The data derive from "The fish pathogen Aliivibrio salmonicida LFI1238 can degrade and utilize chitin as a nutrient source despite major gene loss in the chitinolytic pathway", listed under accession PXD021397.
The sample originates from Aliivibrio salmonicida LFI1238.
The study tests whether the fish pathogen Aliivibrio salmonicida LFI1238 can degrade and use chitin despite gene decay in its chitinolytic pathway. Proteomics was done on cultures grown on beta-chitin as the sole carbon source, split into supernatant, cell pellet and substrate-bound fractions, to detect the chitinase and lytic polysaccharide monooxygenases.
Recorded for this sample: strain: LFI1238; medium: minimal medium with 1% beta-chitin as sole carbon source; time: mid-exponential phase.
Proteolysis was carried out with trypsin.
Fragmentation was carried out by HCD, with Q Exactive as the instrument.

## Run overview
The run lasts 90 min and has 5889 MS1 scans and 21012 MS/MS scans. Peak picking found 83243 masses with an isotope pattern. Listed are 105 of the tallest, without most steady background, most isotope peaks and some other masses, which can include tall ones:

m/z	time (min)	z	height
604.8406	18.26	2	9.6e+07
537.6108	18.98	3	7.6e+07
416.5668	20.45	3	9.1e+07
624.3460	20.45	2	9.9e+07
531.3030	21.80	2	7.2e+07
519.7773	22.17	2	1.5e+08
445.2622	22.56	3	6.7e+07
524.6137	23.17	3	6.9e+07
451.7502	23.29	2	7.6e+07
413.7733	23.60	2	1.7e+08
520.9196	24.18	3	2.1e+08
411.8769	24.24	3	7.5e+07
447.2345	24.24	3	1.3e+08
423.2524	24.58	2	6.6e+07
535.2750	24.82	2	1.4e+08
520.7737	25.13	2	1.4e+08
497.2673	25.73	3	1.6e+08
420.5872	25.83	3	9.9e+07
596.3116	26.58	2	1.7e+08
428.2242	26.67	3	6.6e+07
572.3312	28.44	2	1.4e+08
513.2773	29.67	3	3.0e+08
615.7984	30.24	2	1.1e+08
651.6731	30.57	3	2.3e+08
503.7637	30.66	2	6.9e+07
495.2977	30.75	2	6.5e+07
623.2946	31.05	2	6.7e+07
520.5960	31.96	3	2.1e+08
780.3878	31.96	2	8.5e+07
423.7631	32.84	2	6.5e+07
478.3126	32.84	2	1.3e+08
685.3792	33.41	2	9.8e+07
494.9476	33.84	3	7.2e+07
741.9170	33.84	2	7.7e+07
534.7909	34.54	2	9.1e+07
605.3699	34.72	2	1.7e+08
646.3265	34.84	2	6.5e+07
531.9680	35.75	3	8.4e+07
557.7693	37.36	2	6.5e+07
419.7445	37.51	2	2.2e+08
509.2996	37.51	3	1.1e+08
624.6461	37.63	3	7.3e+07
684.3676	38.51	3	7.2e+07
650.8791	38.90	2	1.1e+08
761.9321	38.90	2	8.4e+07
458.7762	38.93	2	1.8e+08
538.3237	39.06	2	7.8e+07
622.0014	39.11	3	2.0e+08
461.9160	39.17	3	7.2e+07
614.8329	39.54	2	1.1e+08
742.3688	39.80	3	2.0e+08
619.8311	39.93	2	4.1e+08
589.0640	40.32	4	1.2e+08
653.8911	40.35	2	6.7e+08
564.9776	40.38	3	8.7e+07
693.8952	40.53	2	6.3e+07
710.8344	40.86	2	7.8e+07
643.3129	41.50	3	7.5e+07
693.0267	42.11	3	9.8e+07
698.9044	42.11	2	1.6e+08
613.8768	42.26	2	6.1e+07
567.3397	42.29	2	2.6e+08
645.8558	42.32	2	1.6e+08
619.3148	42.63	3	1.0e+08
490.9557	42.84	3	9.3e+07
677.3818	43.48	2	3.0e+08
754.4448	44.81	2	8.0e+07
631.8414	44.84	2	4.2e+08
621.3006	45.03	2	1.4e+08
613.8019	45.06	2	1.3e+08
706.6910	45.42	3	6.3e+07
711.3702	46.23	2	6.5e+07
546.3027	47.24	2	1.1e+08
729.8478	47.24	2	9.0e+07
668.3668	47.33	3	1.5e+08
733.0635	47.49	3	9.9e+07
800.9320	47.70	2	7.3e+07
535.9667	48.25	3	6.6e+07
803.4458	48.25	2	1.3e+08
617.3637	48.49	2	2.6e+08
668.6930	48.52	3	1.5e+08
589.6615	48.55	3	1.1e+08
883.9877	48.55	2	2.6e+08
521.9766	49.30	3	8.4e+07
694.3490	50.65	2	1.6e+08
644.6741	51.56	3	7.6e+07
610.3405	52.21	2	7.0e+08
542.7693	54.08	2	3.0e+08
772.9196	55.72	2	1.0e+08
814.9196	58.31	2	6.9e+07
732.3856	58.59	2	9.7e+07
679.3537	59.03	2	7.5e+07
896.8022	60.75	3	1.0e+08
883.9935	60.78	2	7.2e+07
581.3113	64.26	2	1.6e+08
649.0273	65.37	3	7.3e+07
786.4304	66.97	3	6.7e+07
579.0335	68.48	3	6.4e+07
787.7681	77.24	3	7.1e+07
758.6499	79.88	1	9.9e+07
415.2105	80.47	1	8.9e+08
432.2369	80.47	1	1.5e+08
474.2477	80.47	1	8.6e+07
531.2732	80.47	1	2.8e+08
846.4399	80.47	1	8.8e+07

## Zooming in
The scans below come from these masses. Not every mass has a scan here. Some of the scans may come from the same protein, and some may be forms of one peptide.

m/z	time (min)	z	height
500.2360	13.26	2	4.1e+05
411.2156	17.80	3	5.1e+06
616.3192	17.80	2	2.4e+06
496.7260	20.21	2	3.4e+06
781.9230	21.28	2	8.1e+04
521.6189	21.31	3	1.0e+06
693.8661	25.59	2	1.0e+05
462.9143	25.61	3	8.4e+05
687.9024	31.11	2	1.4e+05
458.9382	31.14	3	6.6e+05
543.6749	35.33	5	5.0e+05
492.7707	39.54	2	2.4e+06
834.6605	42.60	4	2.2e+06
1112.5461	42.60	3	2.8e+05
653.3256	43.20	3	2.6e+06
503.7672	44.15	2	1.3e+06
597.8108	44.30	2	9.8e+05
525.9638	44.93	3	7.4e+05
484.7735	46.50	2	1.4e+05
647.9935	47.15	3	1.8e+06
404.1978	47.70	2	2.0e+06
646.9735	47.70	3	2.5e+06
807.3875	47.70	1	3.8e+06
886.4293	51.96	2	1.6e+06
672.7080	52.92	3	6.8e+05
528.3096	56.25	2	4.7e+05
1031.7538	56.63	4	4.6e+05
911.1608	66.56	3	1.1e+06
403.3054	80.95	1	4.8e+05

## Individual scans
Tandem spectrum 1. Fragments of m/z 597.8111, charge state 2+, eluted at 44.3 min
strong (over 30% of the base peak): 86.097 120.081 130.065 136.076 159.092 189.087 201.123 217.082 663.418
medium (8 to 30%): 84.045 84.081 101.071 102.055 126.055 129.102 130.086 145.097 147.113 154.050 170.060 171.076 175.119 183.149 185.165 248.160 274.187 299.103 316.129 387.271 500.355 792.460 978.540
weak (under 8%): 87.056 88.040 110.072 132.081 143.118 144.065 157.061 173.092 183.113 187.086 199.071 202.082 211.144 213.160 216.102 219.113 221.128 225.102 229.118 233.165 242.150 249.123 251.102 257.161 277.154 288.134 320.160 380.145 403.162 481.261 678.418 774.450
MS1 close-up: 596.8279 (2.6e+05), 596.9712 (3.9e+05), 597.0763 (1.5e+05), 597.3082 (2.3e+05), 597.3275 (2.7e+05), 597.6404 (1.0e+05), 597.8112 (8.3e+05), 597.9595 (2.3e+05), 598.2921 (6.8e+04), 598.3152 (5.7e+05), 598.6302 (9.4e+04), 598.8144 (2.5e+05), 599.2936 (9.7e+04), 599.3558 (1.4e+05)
Peak assignments: 84.045 (imm. E-H2O), 86.097 (imm. L/I), 102.055 (imm. E), 136.076 (imm. Y), 159.092 (imm. W), 175.119 (y1), 185.165 (int(LV-CO)), 189.087 (a2), 199.071 (b2-H2O), 213.160 (int(LV)), 217.082 (b2), 257.161 (y2-NH3), 274.187 (y2), 277.154 (int(YL)), 288.134 (int(EW-CO)), 316.129 (int(EW)), 387.271 (y3), 403.162 (b3), 481.261 (y7-NH3²⁺), 500.355 (y4), 663.418 (y5), 774.450 (y6-H2O), 792.460 (y6), 978.540 (y7)
Call: SEWEYLLVR (confidence 0.99)
From: Soluble lytic murein transglycosylase (slt, B6EGC8)

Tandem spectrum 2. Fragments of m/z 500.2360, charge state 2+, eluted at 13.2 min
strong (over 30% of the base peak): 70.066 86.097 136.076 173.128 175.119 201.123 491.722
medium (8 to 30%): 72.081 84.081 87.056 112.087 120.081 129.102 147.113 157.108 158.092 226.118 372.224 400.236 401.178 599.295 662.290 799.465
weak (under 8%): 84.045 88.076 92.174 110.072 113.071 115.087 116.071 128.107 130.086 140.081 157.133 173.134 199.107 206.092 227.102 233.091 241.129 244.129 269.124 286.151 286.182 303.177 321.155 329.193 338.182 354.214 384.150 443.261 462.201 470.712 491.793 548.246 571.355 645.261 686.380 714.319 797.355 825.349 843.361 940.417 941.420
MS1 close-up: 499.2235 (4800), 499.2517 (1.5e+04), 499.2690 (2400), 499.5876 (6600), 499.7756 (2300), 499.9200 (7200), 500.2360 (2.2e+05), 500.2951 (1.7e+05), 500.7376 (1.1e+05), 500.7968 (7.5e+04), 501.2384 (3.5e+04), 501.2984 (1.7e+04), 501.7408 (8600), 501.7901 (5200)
Peak assignments: 84.045 (imm. E-H2O), 87.056 (imm. N), 112.087 (imm. R-NH3), 120.081 (imm. F), 136.076 (imm. Y), 157.108 (y1-H2O), 158.092 (y1-NH3), 175.119 (y1), 269.124 (b2-NH3), 286.151 (b2), 321.155 (y2-NH3), 338.182 (y2), 384.150 (b3-NH3), 401.178 (b3), 491.722 (parent-NH3²⁺), 548.246 (b4), 599.295 (y4), 645.261 (b5-NH3), 662.290 (b5), 714.319 (y5), 797.355 (a6), 825.349 (b6), 843.361 (y6)
Call: REDFNYR (confidence 0.99)
From: Glutaredoxin 1 (grxA, B6EHQ4)
Likely also present: SIIDKAPQK, 2+, precursor 500.29. Ions: 147.113 (y1), 201.123 (b2), 372.224 (y3), 443.261 (y4), 571.355 (y5), 686.380 (y6), 799.465 (y7)

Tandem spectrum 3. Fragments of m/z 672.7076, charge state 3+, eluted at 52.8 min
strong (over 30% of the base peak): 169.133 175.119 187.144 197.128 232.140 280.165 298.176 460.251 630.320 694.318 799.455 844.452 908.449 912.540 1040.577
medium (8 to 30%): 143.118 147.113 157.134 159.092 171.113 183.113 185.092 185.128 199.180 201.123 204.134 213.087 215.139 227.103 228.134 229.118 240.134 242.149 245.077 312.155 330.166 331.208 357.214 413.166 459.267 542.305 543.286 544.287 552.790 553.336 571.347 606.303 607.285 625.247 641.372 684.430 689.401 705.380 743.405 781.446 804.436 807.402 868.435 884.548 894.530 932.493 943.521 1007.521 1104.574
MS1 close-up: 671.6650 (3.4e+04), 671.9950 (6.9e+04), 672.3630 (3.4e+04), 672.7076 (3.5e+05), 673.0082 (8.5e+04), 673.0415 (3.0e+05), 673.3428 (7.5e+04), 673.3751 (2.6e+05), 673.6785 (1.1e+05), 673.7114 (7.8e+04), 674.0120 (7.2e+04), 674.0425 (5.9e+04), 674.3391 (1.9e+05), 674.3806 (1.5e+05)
Peak assignments: 169.133 (int(PV-CO)), 175.119 (y1), 183.113 (int(VT-H2O)), 187.144 (int(TI-CO)), 197.128 (int(PV)), 201.123 (int(VT)), 215.139 (int(TI)), 229.118 (int(LD)), 232.140 (y2), 280.165 (int(PVT-H2O)), 298.176 (int(PVT)), 312.155 (int(LDT-H2O)), 330.166 (int(LDT)), 331.208 (y3), 357.214 (b3), 460.251 (y4), 543.286 (y5-CH4SO), 552.790 (y10²⁺), 553.336 (b5-H2O), 571.347 (b5), 607.285 (y5), 630.320 (y6-CH4SO), 684.430 (b6), 694.318 (y6), 743.405 (y7-CH4SO), 781.446 (b7-H2O), 799.455 (b7), 807.402 (y7), 844.452 (y8-CH4SO), 884.548 (a8), 894.530 (b8-H2O), 908.449 (y8), 912.540 (b8), 943.521 (y9-CH4SO), 1007.521 (y9), 1040.577 (y10-CH4SO), 1104.574 (y10)
Call: KLDTILDIPVTISM[+15.9949]EVGR (confidence 0.99)
From: Flagellar motor switch protein FliN (fliN, B6EJD0)

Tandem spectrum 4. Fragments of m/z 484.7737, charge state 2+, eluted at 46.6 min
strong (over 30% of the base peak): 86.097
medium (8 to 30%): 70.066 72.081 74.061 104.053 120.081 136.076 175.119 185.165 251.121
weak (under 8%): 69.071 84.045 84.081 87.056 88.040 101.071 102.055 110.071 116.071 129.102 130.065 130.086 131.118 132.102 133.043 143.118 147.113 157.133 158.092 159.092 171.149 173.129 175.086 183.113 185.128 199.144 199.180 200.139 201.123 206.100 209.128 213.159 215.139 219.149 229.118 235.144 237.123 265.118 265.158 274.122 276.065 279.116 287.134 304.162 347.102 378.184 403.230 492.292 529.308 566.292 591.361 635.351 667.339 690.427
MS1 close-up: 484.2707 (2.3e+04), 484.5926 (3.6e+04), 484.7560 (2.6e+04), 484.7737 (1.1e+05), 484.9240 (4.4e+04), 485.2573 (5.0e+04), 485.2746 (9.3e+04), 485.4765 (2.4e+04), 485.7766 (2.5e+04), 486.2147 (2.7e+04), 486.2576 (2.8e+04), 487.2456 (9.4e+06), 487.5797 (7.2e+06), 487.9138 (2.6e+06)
Peak assignments: 72.081 (imm. V), 86.097 (imm. L/I), 104.053 (imm. M), 120.081 (imm. F), 158.092 (y1-NH3), 171.149 (int(VV-CO)), 175.119 (y1), 185.165 (int(VI-CO)), 199.144 (int(VV)), 213.159 (int(VI)), 251.121 (a2), 279.116 (b2), 378.184 (b3), 492.292 (y4), 591.361 (y5), 690.427 (y6)
Call: MFVVIFGR (confidence 0.35); or none of these (confidence 0.65)
From: Glutaredoxin 1 (grxA, B6EHQ4), if the peptide is right

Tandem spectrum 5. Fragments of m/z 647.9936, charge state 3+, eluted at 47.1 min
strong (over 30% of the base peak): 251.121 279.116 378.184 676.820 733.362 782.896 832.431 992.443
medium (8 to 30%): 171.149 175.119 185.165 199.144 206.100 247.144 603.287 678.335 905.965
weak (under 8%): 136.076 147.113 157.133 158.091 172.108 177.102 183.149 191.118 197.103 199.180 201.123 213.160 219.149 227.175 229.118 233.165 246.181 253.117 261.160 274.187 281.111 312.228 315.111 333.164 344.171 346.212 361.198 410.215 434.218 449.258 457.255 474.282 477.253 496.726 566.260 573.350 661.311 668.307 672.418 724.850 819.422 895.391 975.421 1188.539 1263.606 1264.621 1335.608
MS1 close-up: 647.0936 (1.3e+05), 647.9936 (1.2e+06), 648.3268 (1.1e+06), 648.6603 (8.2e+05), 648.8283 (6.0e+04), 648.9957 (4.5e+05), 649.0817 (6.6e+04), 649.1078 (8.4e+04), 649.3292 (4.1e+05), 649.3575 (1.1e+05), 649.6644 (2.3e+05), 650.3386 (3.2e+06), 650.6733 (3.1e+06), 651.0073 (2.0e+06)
Peak assignments: 158.091 (y1-NH3), 171.149 (int(VV-CO)), 175.119 (y1), 185.165 (int(VI-CO)), 199.144 (int(VV)), 213.160 (int(VI)), 219.149 (int(FV-CO)), 233.165 (int(IF-CO)), 247.144 (int(FV)), 251.121 (a2), 261.160 (int(IF)), 274.187 (y2), 279.116 (b2), 312.228 (int(VVI)), 315.111 (int(PGC[+57.0215])), 346.212 (int(FVV)), 361.198 (int(FGR)), 378.184 (b3), 434.218 (y3), 449.258 (a4), 474.282 (int(IFGR)), 477.253 (b4), 496.726 (y8²⁺), 566.260 (y9-NH3²⁺), 603.287 (y10²⁺), 661.311 (y5-NH3), 668.307 (y11-NH3²⁺), 676.820 (y11²⁺), 678.335 (y5), 724.850 (y12-NH3²⁺), 733.362 (y12²⁺), 782.896 (y13²⁺), 832.431 (y14²⁺), 895.391 (y7), 905.965 (y15²⁺), 975.421 (y8-NH3), 992.443 (y8), 1188.539 (y10-NH3), 1264.621 (b11), 1335.608 (y11-NH3)
Call: MFVVIFGRPGC[+57.0215]PFC[+57.0215]VR (confidence 0.99)
From: Glutaredoxin 1 (grxA, B6EHQ4)

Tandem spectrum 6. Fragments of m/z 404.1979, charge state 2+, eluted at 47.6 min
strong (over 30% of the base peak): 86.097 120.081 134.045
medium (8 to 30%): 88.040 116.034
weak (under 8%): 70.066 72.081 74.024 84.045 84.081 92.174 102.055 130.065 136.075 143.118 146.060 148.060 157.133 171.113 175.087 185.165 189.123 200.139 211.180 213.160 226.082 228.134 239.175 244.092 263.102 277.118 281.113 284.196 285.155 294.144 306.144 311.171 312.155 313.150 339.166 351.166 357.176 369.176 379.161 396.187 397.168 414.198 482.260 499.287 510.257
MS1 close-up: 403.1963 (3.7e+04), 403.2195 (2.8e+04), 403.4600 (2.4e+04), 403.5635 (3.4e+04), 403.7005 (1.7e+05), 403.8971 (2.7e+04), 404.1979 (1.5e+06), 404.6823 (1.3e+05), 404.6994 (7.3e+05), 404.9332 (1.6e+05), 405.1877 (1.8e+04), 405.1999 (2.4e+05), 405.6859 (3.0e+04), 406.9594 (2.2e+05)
Peak assignments: 84.045 (imm. E-H2O), 86.097 (imm. L/I), 88.040 (imm. D), 102.055 (a1), 116.034 (y1-H2O), 120.081 (imm. F), 134.045 (y1), 143.118 (int(LG-CO)), 171.113 (int(LG)), 200.139 (int(NL-CO)), 226.082 (b2-H2O), 228.134 (int(NL)), 244.092 (b2), 263.102 (y2-H2O), 281.113 (y2), 284.196 (int(LGL)), 285.155 (int(NLG)), 339.166 (b3-H2O), 357.176 (b3), 396.187 (b4-H2O), 397.168 (b4-NH3), 414.198 (b4), 510.257 (b5-NH3)
Call: ENLGLFD (confidence 0.99)
From: Glutaredoxin 1 (grxA, B6EHQ4)

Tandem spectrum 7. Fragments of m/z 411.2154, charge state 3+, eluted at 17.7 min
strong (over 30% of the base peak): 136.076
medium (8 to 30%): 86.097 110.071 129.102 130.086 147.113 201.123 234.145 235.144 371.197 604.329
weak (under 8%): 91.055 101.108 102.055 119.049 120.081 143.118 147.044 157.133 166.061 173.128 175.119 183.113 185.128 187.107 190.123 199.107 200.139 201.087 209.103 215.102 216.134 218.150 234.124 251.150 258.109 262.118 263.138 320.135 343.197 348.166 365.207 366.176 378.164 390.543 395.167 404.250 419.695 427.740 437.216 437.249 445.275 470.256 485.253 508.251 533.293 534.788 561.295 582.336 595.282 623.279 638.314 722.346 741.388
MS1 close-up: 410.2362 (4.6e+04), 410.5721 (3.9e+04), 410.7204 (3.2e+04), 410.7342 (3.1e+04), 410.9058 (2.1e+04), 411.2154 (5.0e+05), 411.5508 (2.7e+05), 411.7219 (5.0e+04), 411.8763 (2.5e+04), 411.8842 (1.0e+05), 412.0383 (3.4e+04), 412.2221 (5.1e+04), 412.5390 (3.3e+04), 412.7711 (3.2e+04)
Peak assignments: 86.097 (imm. L/I), 101.108 (imm. K), 102.055 (imm. E), 110.071 (imm. H), 129.102 (y1-H2O), 130.086 (y1-NH3), 136.076 (imm. Y), 147.113 (y1), 173.128 (int(IS-CO)), 183.113 (int(IS-H2O)), 187.107 (int(VD-CO)), 201.087 (int(AE)), 201.123 (int(IS)), 209.103 (int(HA)), 215.102 (int(VD)), 216.134 (y2-H2O), 234.145 (y2), 235.144 (a2), 251.150 (int(IH)), 258.109 (int(AEG)), 263.138 (b2), 366.176 (int(DIH)), 371.197 (y7²⁺), 378.164 (b3), 395.167 (int(HAEG)), 404.250 (y4), 427.740 (y8²⁺), 437.216 (int(DIHA)), 485.253 (y9²⁺), 533.293 (y5), 534.788 (y10²⁺), 604.329 (y6), 741.388 (y7)
Call: YVDIHAEGISK (confidence 0.99)
From: Glutaredoxin 1 (grxA, B6EHQ4)

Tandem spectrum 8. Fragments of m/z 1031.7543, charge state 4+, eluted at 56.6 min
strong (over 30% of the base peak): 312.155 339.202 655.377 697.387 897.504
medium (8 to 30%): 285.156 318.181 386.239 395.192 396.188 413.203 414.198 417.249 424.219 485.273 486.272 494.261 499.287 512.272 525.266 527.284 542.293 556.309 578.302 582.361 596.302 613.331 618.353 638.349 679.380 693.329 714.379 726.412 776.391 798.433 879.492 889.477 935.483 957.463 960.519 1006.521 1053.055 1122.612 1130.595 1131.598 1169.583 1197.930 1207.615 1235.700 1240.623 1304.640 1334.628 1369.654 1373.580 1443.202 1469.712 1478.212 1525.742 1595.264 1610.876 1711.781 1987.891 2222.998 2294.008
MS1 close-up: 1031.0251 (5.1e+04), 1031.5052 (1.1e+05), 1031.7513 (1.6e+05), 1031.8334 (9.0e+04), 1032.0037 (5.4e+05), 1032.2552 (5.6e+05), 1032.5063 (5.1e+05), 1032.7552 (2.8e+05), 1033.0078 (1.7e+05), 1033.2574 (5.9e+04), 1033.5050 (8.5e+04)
Peak assignments: 285.156 (int(NLG)), 312.155 (int(PVD)), 318.181 (int(GLF)), 339.202 (int(PQI)), 386.239 (b4), 413.203 (int(PVDT)), 414.198 (int(ENLG)), 485.273 (int(KENL)), 486.272 (int(PQIF)), 512.272 (int(PVDTV)), 582.361 (b6), 618.353 (b12²⁺), 679.380 (b7-H2O), 697.387 (b7), 714.379 (int(PQIFID)), 798.433 (b8), 879.492 (b9-H2O), 897.504 (b9), 935.483 (y8), 1006.521 (y9), 1122.612 (b11), 1169.583 (y10), 1235.700 (b12), 1240.623 (y11), 1304.640 (b24²⁺), 1369.654 (y12), 1469.712 (b27-NH3²⁺), 1478.212 (b27²⁺), 1595.264 (b29²⁺), 1610.876 (b15)
Call: TVGKPVDTVPQIFIDQDHIGGC[+57.0215]TEFEAYAKENLGLFD (confidence 0.90)
From: Glutaredoxin 1 (grxA, B6EHQ4)

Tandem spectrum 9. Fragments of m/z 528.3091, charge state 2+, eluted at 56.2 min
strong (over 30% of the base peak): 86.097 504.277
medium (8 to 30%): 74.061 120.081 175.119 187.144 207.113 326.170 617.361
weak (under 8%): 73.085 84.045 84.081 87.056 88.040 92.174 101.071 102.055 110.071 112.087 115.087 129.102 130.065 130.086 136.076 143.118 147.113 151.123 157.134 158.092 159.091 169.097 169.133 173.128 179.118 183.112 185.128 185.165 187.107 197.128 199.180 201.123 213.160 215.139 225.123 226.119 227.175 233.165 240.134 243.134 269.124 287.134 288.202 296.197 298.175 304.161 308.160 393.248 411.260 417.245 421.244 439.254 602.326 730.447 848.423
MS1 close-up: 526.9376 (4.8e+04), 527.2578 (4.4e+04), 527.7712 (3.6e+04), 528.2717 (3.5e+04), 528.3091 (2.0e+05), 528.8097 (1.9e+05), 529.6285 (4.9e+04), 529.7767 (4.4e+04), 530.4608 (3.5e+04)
Peak assignments: 74.061 (imm. T), 84.045 (a1), 86.097 (imm. L/I), 101.071 (imm. Q), 102.055 (imm. E), 112.087 (imm. R-NH3), 158.092 (y1-NH3), 173.128 (int(IS-CO)), 175.119 (y1), 183.112 (int(IS-H2O)), 187.144 (int(LT-CO)), 197.128 (a2), 199.180 (int(LI-CO)), 201.123 (int(IS)), 207.113 (b2-H2O), 215.139 (int(LT)), 225.123 (b2), 227.175 (int(LI)), 243.134 (int(IE)), 287.134 (y2-NH3), 298.175 (a3), 304.161 (y2), 308.160 (b3-H2O), 326.170 (b3), 411.260 (a4), 417.245 (y3), 421.244 (b4-H2O), 439.254 (b4), 504.277 (y4), 617.361 (y5), 730.447 (y6)
Call: [-17.0265]-QLTLISIER (confidence 0.99)
From: Soluble lytic murein transglycosylase (slt, B6EGC8)

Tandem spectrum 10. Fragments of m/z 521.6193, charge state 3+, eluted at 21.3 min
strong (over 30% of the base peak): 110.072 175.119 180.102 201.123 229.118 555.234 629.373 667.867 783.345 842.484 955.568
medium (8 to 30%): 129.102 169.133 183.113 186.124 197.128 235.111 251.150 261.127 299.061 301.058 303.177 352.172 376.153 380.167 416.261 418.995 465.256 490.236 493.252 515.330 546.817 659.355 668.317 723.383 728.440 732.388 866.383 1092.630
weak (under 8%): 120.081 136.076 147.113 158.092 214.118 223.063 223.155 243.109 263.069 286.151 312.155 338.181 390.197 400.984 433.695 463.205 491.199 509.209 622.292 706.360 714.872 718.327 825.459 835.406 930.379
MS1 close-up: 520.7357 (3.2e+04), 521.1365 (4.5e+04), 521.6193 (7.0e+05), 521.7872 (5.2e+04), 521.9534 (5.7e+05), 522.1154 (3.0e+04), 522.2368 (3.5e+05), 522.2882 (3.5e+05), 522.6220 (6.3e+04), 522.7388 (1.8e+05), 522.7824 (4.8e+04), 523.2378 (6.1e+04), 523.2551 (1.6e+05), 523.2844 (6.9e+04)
Peak assignments: 110.072 (imm. H), 158.092 (y1-NH3), 175.119 (y1), 186.124 (int(NV-CO)), 201.123 (a2), 214.118 (int(NV)), 223.155 (int(HL-CO)), 229.118 (b2), 243.109 (int(GGQ)), 251.150 (int(HL)), 286.151 (y2-NH3), 303.177 (y2), 380.167 (int(GGQH)), 416.261 (y3), 493.252 (int(QHLN)), 515.330 (y4), 546.817 (y9²⁺), 629.373 (y5), 659.355 (y12-NH3²⁺), 667.867 (y12²⁺), 723.383 (y13-H2O²⁺), 728.440 (y6), 732.388 (y13²⁺), 825.459 (y7-NH3), 835.406 (b8), 842.484 (y7), 955.568 (y8), 1092.630 (y9)
Call: VEGGQHLNVNVLQR (confidence 0.99)
From: Autonomous glycyl radical cofactor (grcA, B6EKY5)
Likely also present: LM[+15.9949]DLGC[+57.0215]YR, 2+, precursor 522.24. Ions: 261.127 (b2), 338.181 (y2), 376.153 (b3), 555.234 (y4), 668.317 (y5), 783.345 (y6), 930.379 (y7)

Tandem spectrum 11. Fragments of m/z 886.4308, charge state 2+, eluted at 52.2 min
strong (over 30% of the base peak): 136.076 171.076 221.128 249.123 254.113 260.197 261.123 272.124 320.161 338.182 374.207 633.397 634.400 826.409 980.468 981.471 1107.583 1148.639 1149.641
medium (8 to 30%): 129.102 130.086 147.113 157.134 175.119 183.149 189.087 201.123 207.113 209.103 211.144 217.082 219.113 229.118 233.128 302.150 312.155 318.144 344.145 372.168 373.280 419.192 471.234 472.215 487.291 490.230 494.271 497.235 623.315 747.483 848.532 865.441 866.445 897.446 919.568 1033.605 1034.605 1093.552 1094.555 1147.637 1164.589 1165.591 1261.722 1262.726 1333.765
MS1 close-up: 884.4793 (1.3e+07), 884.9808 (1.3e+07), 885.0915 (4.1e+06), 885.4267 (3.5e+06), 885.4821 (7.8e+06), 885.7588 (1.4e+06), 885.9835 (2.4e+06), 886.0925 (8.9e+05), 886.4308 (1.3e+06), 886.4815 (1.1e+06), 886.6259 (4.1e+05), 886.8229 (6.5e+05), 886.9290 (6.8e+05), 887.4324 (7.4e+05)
Peak assignments: 136.076 (imm. Y), 175.119 (y1), 338.182 (y2), 826.409 (y6), 897.446 (y7), 1107.583 (y9)
Call: ASLDDYPLAPYLDYR (confidence 0.90)
From: Soluble lytic murein transglycosylase (slt, B6EGC8)

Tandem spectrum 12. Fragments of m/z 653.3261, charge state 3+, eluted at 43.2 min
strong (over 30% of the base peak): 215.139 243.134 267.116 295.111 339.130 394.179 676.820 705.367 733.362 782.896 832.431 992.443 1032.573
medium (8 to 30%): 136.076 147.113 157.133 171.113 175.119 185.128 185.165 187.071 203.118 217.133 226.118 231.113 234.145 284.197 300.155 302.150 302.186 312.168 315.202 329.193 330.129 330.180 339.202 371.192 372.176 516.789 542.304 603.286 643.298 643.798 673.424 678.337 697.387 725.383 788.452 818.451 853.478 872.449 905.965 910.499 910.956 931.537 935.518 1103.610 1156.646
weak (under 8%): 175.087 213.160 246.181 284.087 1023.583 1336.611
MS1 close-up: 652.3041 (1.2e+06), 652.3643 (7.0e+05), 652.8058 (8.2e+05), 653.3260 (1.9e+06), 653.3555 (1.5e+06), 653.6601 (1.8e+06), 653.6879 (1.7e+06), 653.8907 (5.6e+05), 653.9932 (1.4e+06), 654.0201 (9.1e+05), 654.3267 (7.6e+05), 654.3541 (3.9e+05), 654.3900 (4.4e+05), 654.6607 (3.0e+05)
Relative to scan 5, the neutral mass is about 16.00 Da heavier. Shared peaks include scan 5's y5, y8, y10²⁺, y11²⁺, y12²⁺, y13²⁺, y14²⁺ and y15²⁺. Moved by the same mass: scan 5's b2 to 295.111, b3 to 394.179.
Peak assignments: 175.119 (y1), 231.113 (b2-CH4SO), 267.116 (a2), 295.111 (b2), 330.180 (b3-CH4SO), 394.179 (b3), 603.286 (y10²⁺), 676.820 (y11²⁺), 678.337 (y5), 733.362 (y12²⁺), 782.896 (y13²⁺), 832.431 (y14²⁺), 905.965 (y15²⁺), 992.443 (y8)
Call: M[+15.9949]FVVIFGRPGC[+57.0215]PFC[+57.0215]VR (confidence 0.99)
From: Glutaredoxin 1 (grxA, B6EHQ4)
Likely also present: GLLLGGVPGVEPAK, 2+, precursor 653.89. Ions: 147.113 (y1), 171.113 (b2), 284.197 (b3), 315.202 (y3), 697.387 (y7), 853.478 (y9), 910.499 (y10), 1023.583 (y11)

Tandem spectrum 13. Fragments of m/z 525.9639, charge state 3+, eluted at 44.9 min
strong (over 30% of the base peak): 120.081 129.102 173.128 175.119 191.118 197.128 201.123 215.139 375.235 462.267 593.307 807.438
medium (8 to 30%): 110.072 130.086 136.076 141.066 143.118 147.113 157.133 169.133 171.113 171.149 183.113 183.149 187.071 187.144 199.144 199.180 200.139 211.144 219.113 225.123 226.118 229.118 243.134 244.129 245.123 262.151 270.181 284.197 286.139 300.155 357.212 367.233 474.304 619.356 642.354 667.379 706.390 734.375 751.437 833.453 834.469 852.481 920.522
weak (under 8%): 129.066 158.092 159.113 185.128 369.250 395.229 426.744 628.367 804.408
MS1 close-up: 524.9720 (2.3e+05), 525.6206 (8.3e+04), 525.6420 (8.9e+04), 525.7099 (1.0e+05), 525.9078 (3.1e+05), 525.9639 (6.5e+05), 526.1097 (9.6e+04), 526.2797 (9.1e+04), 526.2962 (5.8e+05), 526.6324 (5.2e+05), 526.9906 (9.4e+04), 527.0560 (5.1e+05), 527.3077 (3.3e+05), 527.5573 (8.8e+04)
Peak assignments: 158.092 (y1-NH3), 175.119 (y1), 215.139 (a2), 225.123 (b2-H2O), 243.134 (b2), 245.123 (y2-NH3), 262.151 (y2), 284.197 (int(LGL)), 286.139 (int(GLD)), 300.155 (b3), 357.212 (int(LDK)), 375.235 (y3), 395.229 (b4-H2O), 426.744 (b8-H2O²⁺), 462.267 (y4), 593.307 (y5), 667.379 (y12²⁺), 706.390 (y6), 751.437 (b7-H2O), 807.438 (y7), 852.481 (b8-H2O), 920.522 (y8)
Call: ELGLDKITLMSLSR (confidence 0.99)
From: Soluble lytic murein transglycosylase (slt, B6EGC8)

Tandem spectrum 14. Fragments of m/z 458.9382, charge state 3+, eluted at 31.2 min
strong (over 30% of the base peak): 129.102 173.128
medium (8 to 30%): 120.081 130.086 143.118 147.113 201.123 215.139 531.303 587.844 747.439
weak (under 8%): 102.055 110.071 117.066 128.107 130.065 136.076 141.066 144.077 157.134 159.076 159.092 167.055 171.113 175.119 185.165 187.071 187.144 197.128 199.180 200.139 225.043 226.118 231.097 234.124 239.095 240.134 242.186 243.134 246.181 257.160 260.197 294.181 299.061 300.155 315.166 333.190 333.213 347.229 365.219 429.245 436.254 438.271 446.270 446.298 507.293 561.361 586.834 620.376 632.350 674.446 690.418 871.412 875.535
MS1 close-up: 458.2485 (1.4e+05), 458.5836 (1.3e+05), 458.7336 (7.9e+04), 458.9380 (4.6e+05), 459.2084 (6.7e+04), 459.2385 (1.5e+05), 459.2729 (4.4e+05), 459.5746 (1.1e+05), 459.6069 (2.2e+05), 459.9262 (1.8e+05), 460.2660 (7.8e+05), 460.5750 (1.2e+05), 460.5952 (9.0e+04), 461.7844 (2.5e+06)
Peak assignments: 102.055 (imm. E), 120.081 (imm. F), 129.102 (y1-H2O), 130.086 (y1-NH3), 143.118 (int(LG-CO)), 147.113 (y1), 159.076 (int(GE-CO)), 171.113 (int(LG)), 173.128 (a2), 187.071 (int(GE)), 201.123 (b2), 215.139 (y4-NH3²⁺), 246.181 (y2), 300.155 (int(LGE)), 315.166 (int(GEK)), 333.213 (y3), 365.219 (y7-H2O²⁺), 438.271 (y8²⁺), 446.298 (y4), 531.303 (y10²⁺), 587.844 (y11²⁺), 690.418 (y6), 747.439 (y7), 875.535 (y8)
Call: SLLGEKGPFLSVK (confidence 0.99)
From: Soluble lytic murein transglycosylase (slt, B6EGC8)

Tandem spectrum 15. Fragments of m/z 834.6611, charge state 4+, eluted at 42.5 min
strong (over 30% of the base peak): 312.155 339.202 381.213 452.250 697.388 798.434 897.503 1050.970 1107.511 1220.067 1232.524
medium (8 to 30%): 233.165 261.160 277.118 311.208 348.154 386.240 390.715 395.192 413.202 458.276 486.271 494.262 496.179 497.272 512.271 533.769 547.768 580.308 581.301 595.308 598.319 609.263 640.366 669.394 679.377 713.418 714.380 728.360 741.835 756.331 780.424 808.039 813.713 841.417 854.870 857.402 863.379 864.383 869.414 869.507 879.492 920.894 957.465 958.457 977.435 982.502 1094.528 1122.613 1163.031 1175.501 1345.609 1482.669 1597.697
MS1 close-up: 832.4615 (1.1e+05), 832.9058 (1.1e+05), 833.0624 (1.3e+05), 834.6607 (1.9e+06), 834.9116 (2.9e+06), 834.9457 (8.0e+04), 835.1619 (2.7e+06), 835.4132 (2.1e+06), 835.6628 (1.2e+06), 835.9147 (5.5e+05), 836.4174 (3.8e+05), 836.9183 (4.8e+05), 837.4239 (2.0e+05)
Relative to scan 8, the neutral mass is about 788.37 Da lighter. The peaks in common include scan 8's b4, b7, b8, b9 and b11. Shifted by that mass: that scan's y10 to 381.213 (y3 here), y11 to 452.250 (y4 here).
Peak assignments: 233.165 (int(IF-CO)), 261.160 (int(IF)), 277.118 (int(EF)), 312.155 (int(PVD)), 339.202 (int(PQI)), 348.154 (int(FEA)), 381.213 (y3), 386.240 (b4), 390.715 (b8-H2O²⁺), 413.202 (int(PVDT)), 452.250 (y4), 486.271 (int(PQIF)), 496.179 (int(DQDH)), 512.271 (int(PVDTV)), 669.394 (a7), 679.377 (b7-H2O), 697.388 (b7), 714.380 (int(PQIFID)), 728.360 (y6), 741.835 (y13²⁺), 780.424 (b8-H2O), 798.434 (b8), 813.713 (y21³⁺), 854.870 (y15-NH3²⁺), 857.402 (y7), 863.379 (y15²⁺), 869.507 (a9), 879.492 (b9-H2O), 897.503 (b9), 920.894 (y16²⁺), 958.457 (y8), 977.435 (y17²⁺), 1050.970 (y18²⁺), 1107.511 (y19²⁺), 1122.613 (b11), 1163.031 (y20-NH3²⁺), 1175.501 (y10), 1220.067 (y21²⁺), 1232.524 (y11), 1345.609 (y12), 1482.669 (y13), 1597.697 (y14)
Call: TVGKPVDTVPQIFIDQDHIGGC[+57.0215]TEFEAYAK (confidence 0.95)
From: Glutaredoxin 1 (grxA, B6EHQ4)

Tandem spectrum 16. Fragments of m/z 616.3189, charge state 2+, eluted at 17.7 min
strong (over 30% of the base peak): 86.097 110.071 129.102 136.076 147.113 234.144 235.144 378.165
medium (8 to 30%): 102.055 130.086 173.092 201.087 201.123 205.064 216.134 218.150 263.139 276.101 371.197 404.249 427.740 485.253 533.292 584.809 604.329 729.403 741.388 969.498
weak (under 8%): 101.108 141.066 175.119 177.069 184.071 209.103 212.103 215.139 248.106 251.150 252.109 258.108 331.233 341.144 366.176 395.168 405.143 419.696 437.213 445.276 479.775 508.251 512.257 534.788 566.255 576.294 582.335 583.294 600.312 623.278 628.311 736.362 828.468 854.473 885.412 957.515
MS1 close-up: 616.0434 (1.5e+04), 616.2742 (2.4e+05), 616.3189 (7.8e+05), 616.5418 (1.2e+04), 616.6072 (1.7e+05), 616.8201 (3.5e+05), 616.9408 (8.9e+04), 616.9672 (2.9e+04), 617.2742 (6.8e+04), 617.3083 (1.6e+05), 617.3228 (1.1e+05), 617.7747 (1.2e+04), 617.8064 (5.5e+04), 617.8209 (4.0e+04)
The same neutral mass as scan 7, at another charge and at about the same time. Recurring here: that scan's y4, y5, y6, y7, y7²⁺, y8²⁺, y9²⁺ and y10²⁺.
Peak assignments: 86.097 (imm. L/I), 101.108 (imm. K), 102.055 (imm. E), 110.071 (imm. H), 129.102 (y1-H2O), 130.086 (y1-NH3), 136.076 (imm. Y), 147.113 (y1), 173.092 (int(AE-CO)), 201.087 (int(AE)), 201.123 (int(IS)), 209.103 (int(HA)), 216.134 (y2-H2O), 234.144 (y2), 235.144 (a2), 251.150 (int(IH)), 258.108 (int(AEG)), 263.139 (b2), 366.176 (int(DIH)), 371.197 (y7²⁺), 378.165 (b3), 395.168 (int(HAEG)), 404.249 (y4), 427.740 (y8²⁺), 437.213 (int(DIHA)), 485.253 (y9²⁺), 533.292 (y5), 534.788 (y10²⁺), 600.312 (a5), 604.329 (y6), 628.311 (b5), 741.388 (y7), 854.473 (y8), 885.412 (b8), 969.498 (y9)
Call: YVDIHAEGISK (confidence 0.99)
From: Glutaredoxin 1 (grxA, B6EHQ4)
Likely also present: M[+15.9949]GAEVFHNLAK, 2+, precursor 616.81. Ions: 205.064 (b2), 218.150 (y2), 276.101 (b3), 331.233 (y3), 405.143 (b4), 445.276 (y4), 582.335 (y5), 729.403 (y6), 828.468 (y7), 957.515 (y8)

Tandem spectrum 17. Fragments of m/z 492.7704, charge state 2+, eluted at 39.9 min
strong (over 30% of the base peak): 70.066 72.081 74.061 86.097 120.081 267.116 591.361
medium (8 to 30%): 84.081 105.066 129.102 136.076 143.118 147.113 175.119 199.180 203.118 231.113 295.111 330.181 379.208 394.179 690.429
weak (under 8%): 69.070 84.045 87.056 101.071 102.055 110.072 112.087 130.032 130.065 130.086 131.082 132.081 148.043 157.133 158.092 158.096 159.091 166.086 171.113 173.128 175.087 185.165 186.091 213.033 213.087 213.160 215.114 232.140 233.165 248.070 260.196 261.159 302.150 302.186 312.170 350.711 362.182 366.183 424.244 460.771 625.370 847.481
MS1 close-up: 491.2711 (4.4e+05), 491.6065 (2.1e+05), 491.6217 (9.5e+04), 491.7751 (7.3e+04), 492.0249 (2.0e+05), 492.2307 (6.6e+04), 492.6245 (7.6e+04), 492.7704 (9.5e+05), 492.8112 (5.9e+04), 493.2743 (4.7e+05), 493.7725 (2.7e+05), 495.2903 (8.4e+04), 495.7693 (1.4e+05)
Compared with scan 12, the neutral mass is about 973.43 Da lighter. Recurring here: that scan's b2, b3 and y1.
Peak assignments: 72.081 (imm. V), 86.097 (imm. L/I), 112.087 (imm. R-NH3), 120.081 (imm. F), 158.092 (y1-NH3), 175.119 (y1), 185.165 (int(VI-CO)), 213.160 (int(VI)), 215.114 (y2-NH3), 231.113 (b2-CH4SO), 232.140 (y2), 233.165 (int(IF-CO)), 261.159 (int(IF)), 267.116 (a2), 295.111 (b2), 330.181 (b3-CH4SO), 362.182 (y3-NH3), 366.183 (a3), 379.208 (y3), 394.179 (b3), 460.771 (parent-CH4SO²⁺), 591.361 (y5), 690.429 (y6)
Call: M[+15.9949]FVVIFGR (confidence 0.99)
From: Glutaredoxin 1 (grxA, B6EHQ4)

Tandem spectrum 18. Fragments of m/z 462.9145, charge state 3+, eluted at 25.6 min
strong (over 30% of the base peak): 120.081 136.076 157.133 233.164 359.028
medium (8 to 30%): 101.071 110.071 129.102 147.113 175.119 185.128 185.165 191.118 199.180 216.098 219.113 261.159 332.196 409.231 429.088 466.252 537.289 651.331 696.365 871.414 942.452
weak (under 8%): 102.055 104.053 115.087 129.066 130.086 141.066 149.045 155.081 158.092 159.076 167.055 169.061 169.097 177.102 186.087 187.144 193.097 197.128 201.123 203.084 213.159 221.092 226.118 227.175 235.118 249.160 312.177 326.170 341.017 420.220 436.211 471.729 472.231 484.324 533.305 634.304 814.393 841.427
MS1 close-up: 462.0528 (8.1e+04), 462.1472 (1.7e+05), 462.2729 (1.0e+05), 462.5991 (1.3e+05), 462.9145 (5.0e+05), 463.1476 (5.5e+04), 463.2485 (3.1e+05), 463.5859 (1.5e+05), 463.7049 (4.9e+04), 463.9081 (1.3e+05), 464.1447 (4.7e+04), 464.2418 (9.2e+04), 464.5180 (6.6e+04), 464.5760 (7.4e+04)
Peak assignments: 101.071 (int(AG-CO)), 110.071 (imm. H), 120.081 (imm. F), 129.066 (int(AG)), 136.076 (imm. Y), 155.081 (int(GP)), 157.133 (int(AL-CO)), 158.092 (y1-NH3), 175.119 (y1), 185.128 (int(AL)), 186.087 (int(NA)), 191.118 (int(FA-CO)), 193.097 (int(GY-CO)), 219.113 (int(FA)), 221.092 (int(GY)), 226.118 (int(AGP)), 233.164 (a2), 235.118 (int(PH)), 261.159 (b2), 312.177 (y2), 326.170 (y6²⁺), 332.196 (b3), 409.231 (y3), 436.211 (y8²⁺), 466.252 (y4), 471.729 (y9²⁺), 472.231 (y9²⁺ iso1), 537.289 (y5), 634.304 (y6-NH3), 651.331 (y6), 814.393 (y7), 871.414 (y8), 942.452 (y9)
Call: IFALAGYNAGPHR (confidence 0.99)
From: Soluble lytic murein transglycosylase (slt, B6EGC8)

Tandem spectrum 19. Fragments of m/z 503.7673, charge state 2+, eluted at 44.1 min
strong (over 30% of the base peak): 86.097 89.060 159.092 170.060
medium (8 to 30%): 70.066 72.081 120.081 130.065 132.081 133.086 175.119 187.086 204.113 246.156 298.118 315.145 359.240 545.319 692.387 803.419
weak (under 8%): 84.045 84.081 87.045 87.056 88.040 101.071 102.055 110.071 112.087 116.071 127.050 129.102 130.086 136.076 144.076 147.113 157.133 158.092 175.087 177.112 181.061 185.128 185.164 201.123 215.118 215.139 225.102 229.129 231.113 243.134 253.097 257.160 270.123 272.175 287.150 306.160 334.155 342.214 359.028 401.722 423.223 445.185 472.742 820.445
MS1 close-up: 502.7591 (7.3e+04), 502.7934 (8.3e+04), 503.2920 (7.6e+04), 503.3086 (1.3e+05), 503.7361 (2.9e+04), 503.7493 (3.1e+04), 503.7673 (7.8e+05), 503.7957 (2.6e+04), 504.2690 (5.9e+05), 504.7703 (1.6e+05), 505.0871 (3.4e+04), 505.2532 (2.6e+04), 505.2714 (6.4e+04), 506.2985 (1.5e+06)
Peak assignments: 84.045 (imm. Q-NH3), 86.097 (imm. L/I), 101.071 (imm. Q), 112.087 (imm. R-NH3), 120.081 (imm. F), 157.133 (int(IA-CO)), 158.092 (y1-NH3), 159.092 (imm. W), 175.119 (y1), 185.128 (int(IA)), 229.129 (y2-NH3), 246.156 (y2), 287.150 (a2), 298.118 (b2-NH3), 306.160 (int(FW-CO)), 315.145 (b2), 334.155 (int(FW)), 342.214 (y3-NH3), 359.240 (y3), 445.185 (b3-NH3), 545.319 (y4), 692.387 (y5), 803.419 (y6-NH3), 820.445 (y6)
Call: WQFWIAR (confidence 0.99)
From: Soluble lytic murein transglycosylase (slt, B6EGC8)

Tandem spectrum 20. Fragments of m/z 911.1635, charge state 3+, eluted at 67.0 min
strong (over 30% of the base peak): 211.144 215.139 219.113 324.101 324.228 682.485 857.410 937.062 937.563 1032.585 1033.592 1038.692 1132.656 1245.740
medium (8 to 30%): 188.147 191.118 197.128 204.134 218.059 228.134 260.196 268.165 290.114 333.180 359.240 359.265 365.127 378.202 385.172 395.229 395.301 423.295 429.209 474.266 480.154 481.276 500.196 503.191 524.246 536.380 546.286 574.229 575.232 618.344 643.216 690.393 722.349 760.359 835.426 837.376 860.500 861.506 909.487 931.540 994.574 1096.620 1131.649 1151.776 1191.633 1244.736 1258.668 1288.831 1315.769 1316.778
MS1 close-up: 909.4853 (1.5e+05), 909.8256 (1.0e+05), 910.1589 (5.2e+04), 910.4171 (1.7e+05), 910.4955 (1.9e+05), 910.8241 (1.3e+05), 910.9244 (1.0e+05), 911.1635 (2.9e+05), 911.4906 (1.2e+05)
Peak assignments: none
Call: no reliable match
Part of the spectrum fits: TLYC[+57.0215]GFDPTADSLHIGSLVPLLVLK, 3+, precursor 910.49. Ions: 215.139 (b2), 260.196 (y2), 359.265 (y3), 378.202 (b3), 682.485 (y6), 1038.692 (y10), 1151.776 (y11), 1288.831 (y12)

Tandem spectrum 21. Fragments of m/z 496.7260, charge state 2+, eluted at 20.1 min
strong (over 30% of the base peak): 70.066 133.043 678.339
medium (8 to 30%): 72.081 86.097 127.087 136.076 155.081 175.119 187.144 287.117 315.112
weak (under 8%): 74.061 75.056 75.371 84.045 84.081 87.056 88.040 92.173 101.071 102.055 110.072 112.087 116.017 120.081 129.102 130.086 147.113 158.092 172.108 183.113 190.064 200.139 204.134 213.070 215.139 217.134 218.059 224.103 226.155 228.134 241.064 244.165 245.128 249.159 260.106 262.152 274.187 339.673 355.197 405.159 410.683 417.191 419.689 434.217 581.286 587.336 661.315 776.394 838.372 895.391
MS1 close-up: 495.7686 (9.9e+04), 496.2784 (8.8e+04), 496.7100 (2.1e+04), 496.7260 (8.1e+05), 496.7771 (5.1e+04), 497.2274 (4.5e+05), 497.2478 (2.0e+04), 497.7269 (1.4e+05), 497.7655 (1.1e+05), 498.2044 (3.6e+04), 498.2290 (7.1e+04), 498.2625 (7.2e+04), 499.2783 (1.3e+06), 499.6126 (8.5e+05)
Relative to scan 5, this peptide measures about 949.52 Da lighter. The peaks in common include that scan's y1, y2, y3, y5 and y7.
Peak assignments: 70.066 (imm. P), 72.081 (imm. V), 112.087 (imm. R-NH3), 120.081 (imm. F), 127.087 (a2), 133.043 (imm. C(cam)), 155.081 (b2), 158.092 (y1-NH3), 175.119 (y1), 190.064 (int(GC[+57.0215]-CO)), 217.134 (int(PF-CO)), 218.059 (int(GC[+57.0215])), 245.128 (int(PF)), 260.106 (int(C[+57.0215]V)), 274.187 (y2), 287.117 (a3), 315.112 (b3), 339.673 (y5²⁺), 405.159 (int(C[+57.0215]PF)), 417.191 (y3-NH3), 419.689 (y6²⁺), 434.217 (y3), 581.286 (y4), 661.315 (y5-NH3), 678.339 (y5), 838.372 (y6), 895.391 (y7)
Call: PGC[+57.0215]PFC[+57.0215]VR (confidence 0.99)
From: Glutaredoxin 1 (grxA, B6EHQ4)

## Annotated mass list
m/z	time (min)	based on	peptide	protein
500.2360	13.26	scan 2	REDFNYR	grxA
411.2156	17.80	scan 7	YVDIHAEGISK	grxA
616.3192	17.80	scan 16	YVDIHAEGISK	grxA
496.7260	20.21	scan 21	PGC[+57.0215]PFC[+57.0215]VR	grxA
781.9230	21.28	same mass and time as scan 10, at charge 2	VEGGQHLNVNVLQR	grcA
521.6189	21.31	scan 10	VEGGQHLNVNVLQR	grcA
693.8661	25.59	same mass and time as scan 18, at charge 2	IFALAGYNAGPHR	slt
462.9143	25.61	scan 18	IFALAGYNAGPHR	slt
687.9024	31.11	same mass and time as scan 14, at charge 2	SLLGEKGPFLSVK	slt
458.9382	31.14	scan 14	SLLGEKGPFLSVK	slt
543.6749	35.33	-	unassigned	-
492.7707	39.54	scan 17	M[+15.9949]FVVIFGR	grxA
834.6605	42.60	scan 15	TVGKPVDTVPQIFIDQDHIGGC[+57.0215]TEFEAYAK	grxA
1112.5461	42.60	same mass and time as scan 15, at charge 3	TVGKPVDTVPQIFIDQDHIGGC[+57.0215]TEFEAYAK	grxA
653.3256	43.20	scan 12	M[+15.9949]FVVIFGRPGC[+57.0215]PFC[+57.0215]VR	grxA
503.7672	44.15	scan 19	WQFWIAR	slt
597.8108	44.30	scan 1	SEWEYLLVR	slt
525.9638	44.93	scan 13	ELGLDKITLMSLSR	slt
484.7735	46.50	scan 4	MFVVIFGR (only a guess)	grxA, if the peptide is right
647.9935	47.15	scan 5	MFVVIFGRPGC[+57.0215]PFC[+57.0215]VR	grxA
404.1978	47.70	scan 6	ENLGLFD	grxA
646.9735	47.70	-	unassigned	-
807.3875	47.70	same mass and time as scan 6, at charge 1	ENLGLFD	grxA
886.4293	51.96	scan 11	ASLDDYPLAPYLDYR	slt
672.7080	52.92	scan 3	KLDTILDIPVTISM[+15.9949]EVGR	fliN
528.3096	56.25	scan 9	[-17.0265]-QLTLISIER	slt
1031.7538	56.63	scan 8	TVGKPVDTVPQIFIDQDHIGGC[+57.0215]TEFEAYAKENLGLFD	grxA
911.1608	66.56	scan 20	unassigned	-
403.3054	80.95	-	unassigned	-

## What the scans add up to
- Scans 1, 9, 11, 13, 14, 18 and 19: 7 peptides of Soluble lytic murein transglycosylase (slt, B6EGC8). These scans cover residues 55-69, 242-250, 346-352, 428-436, 489-502, 572-584 and 626-638 of its 644 residues.
- Scans 2, 5, 6, 7, 8, 12, 15, 16, 17 and 21: 8 peptides of Glutaredoxin 1 (grxA, B6EHQ4). These scans cover residues 1-16, 28-45 and 51-87 of its 87 residues. Scan 4 may belong here too.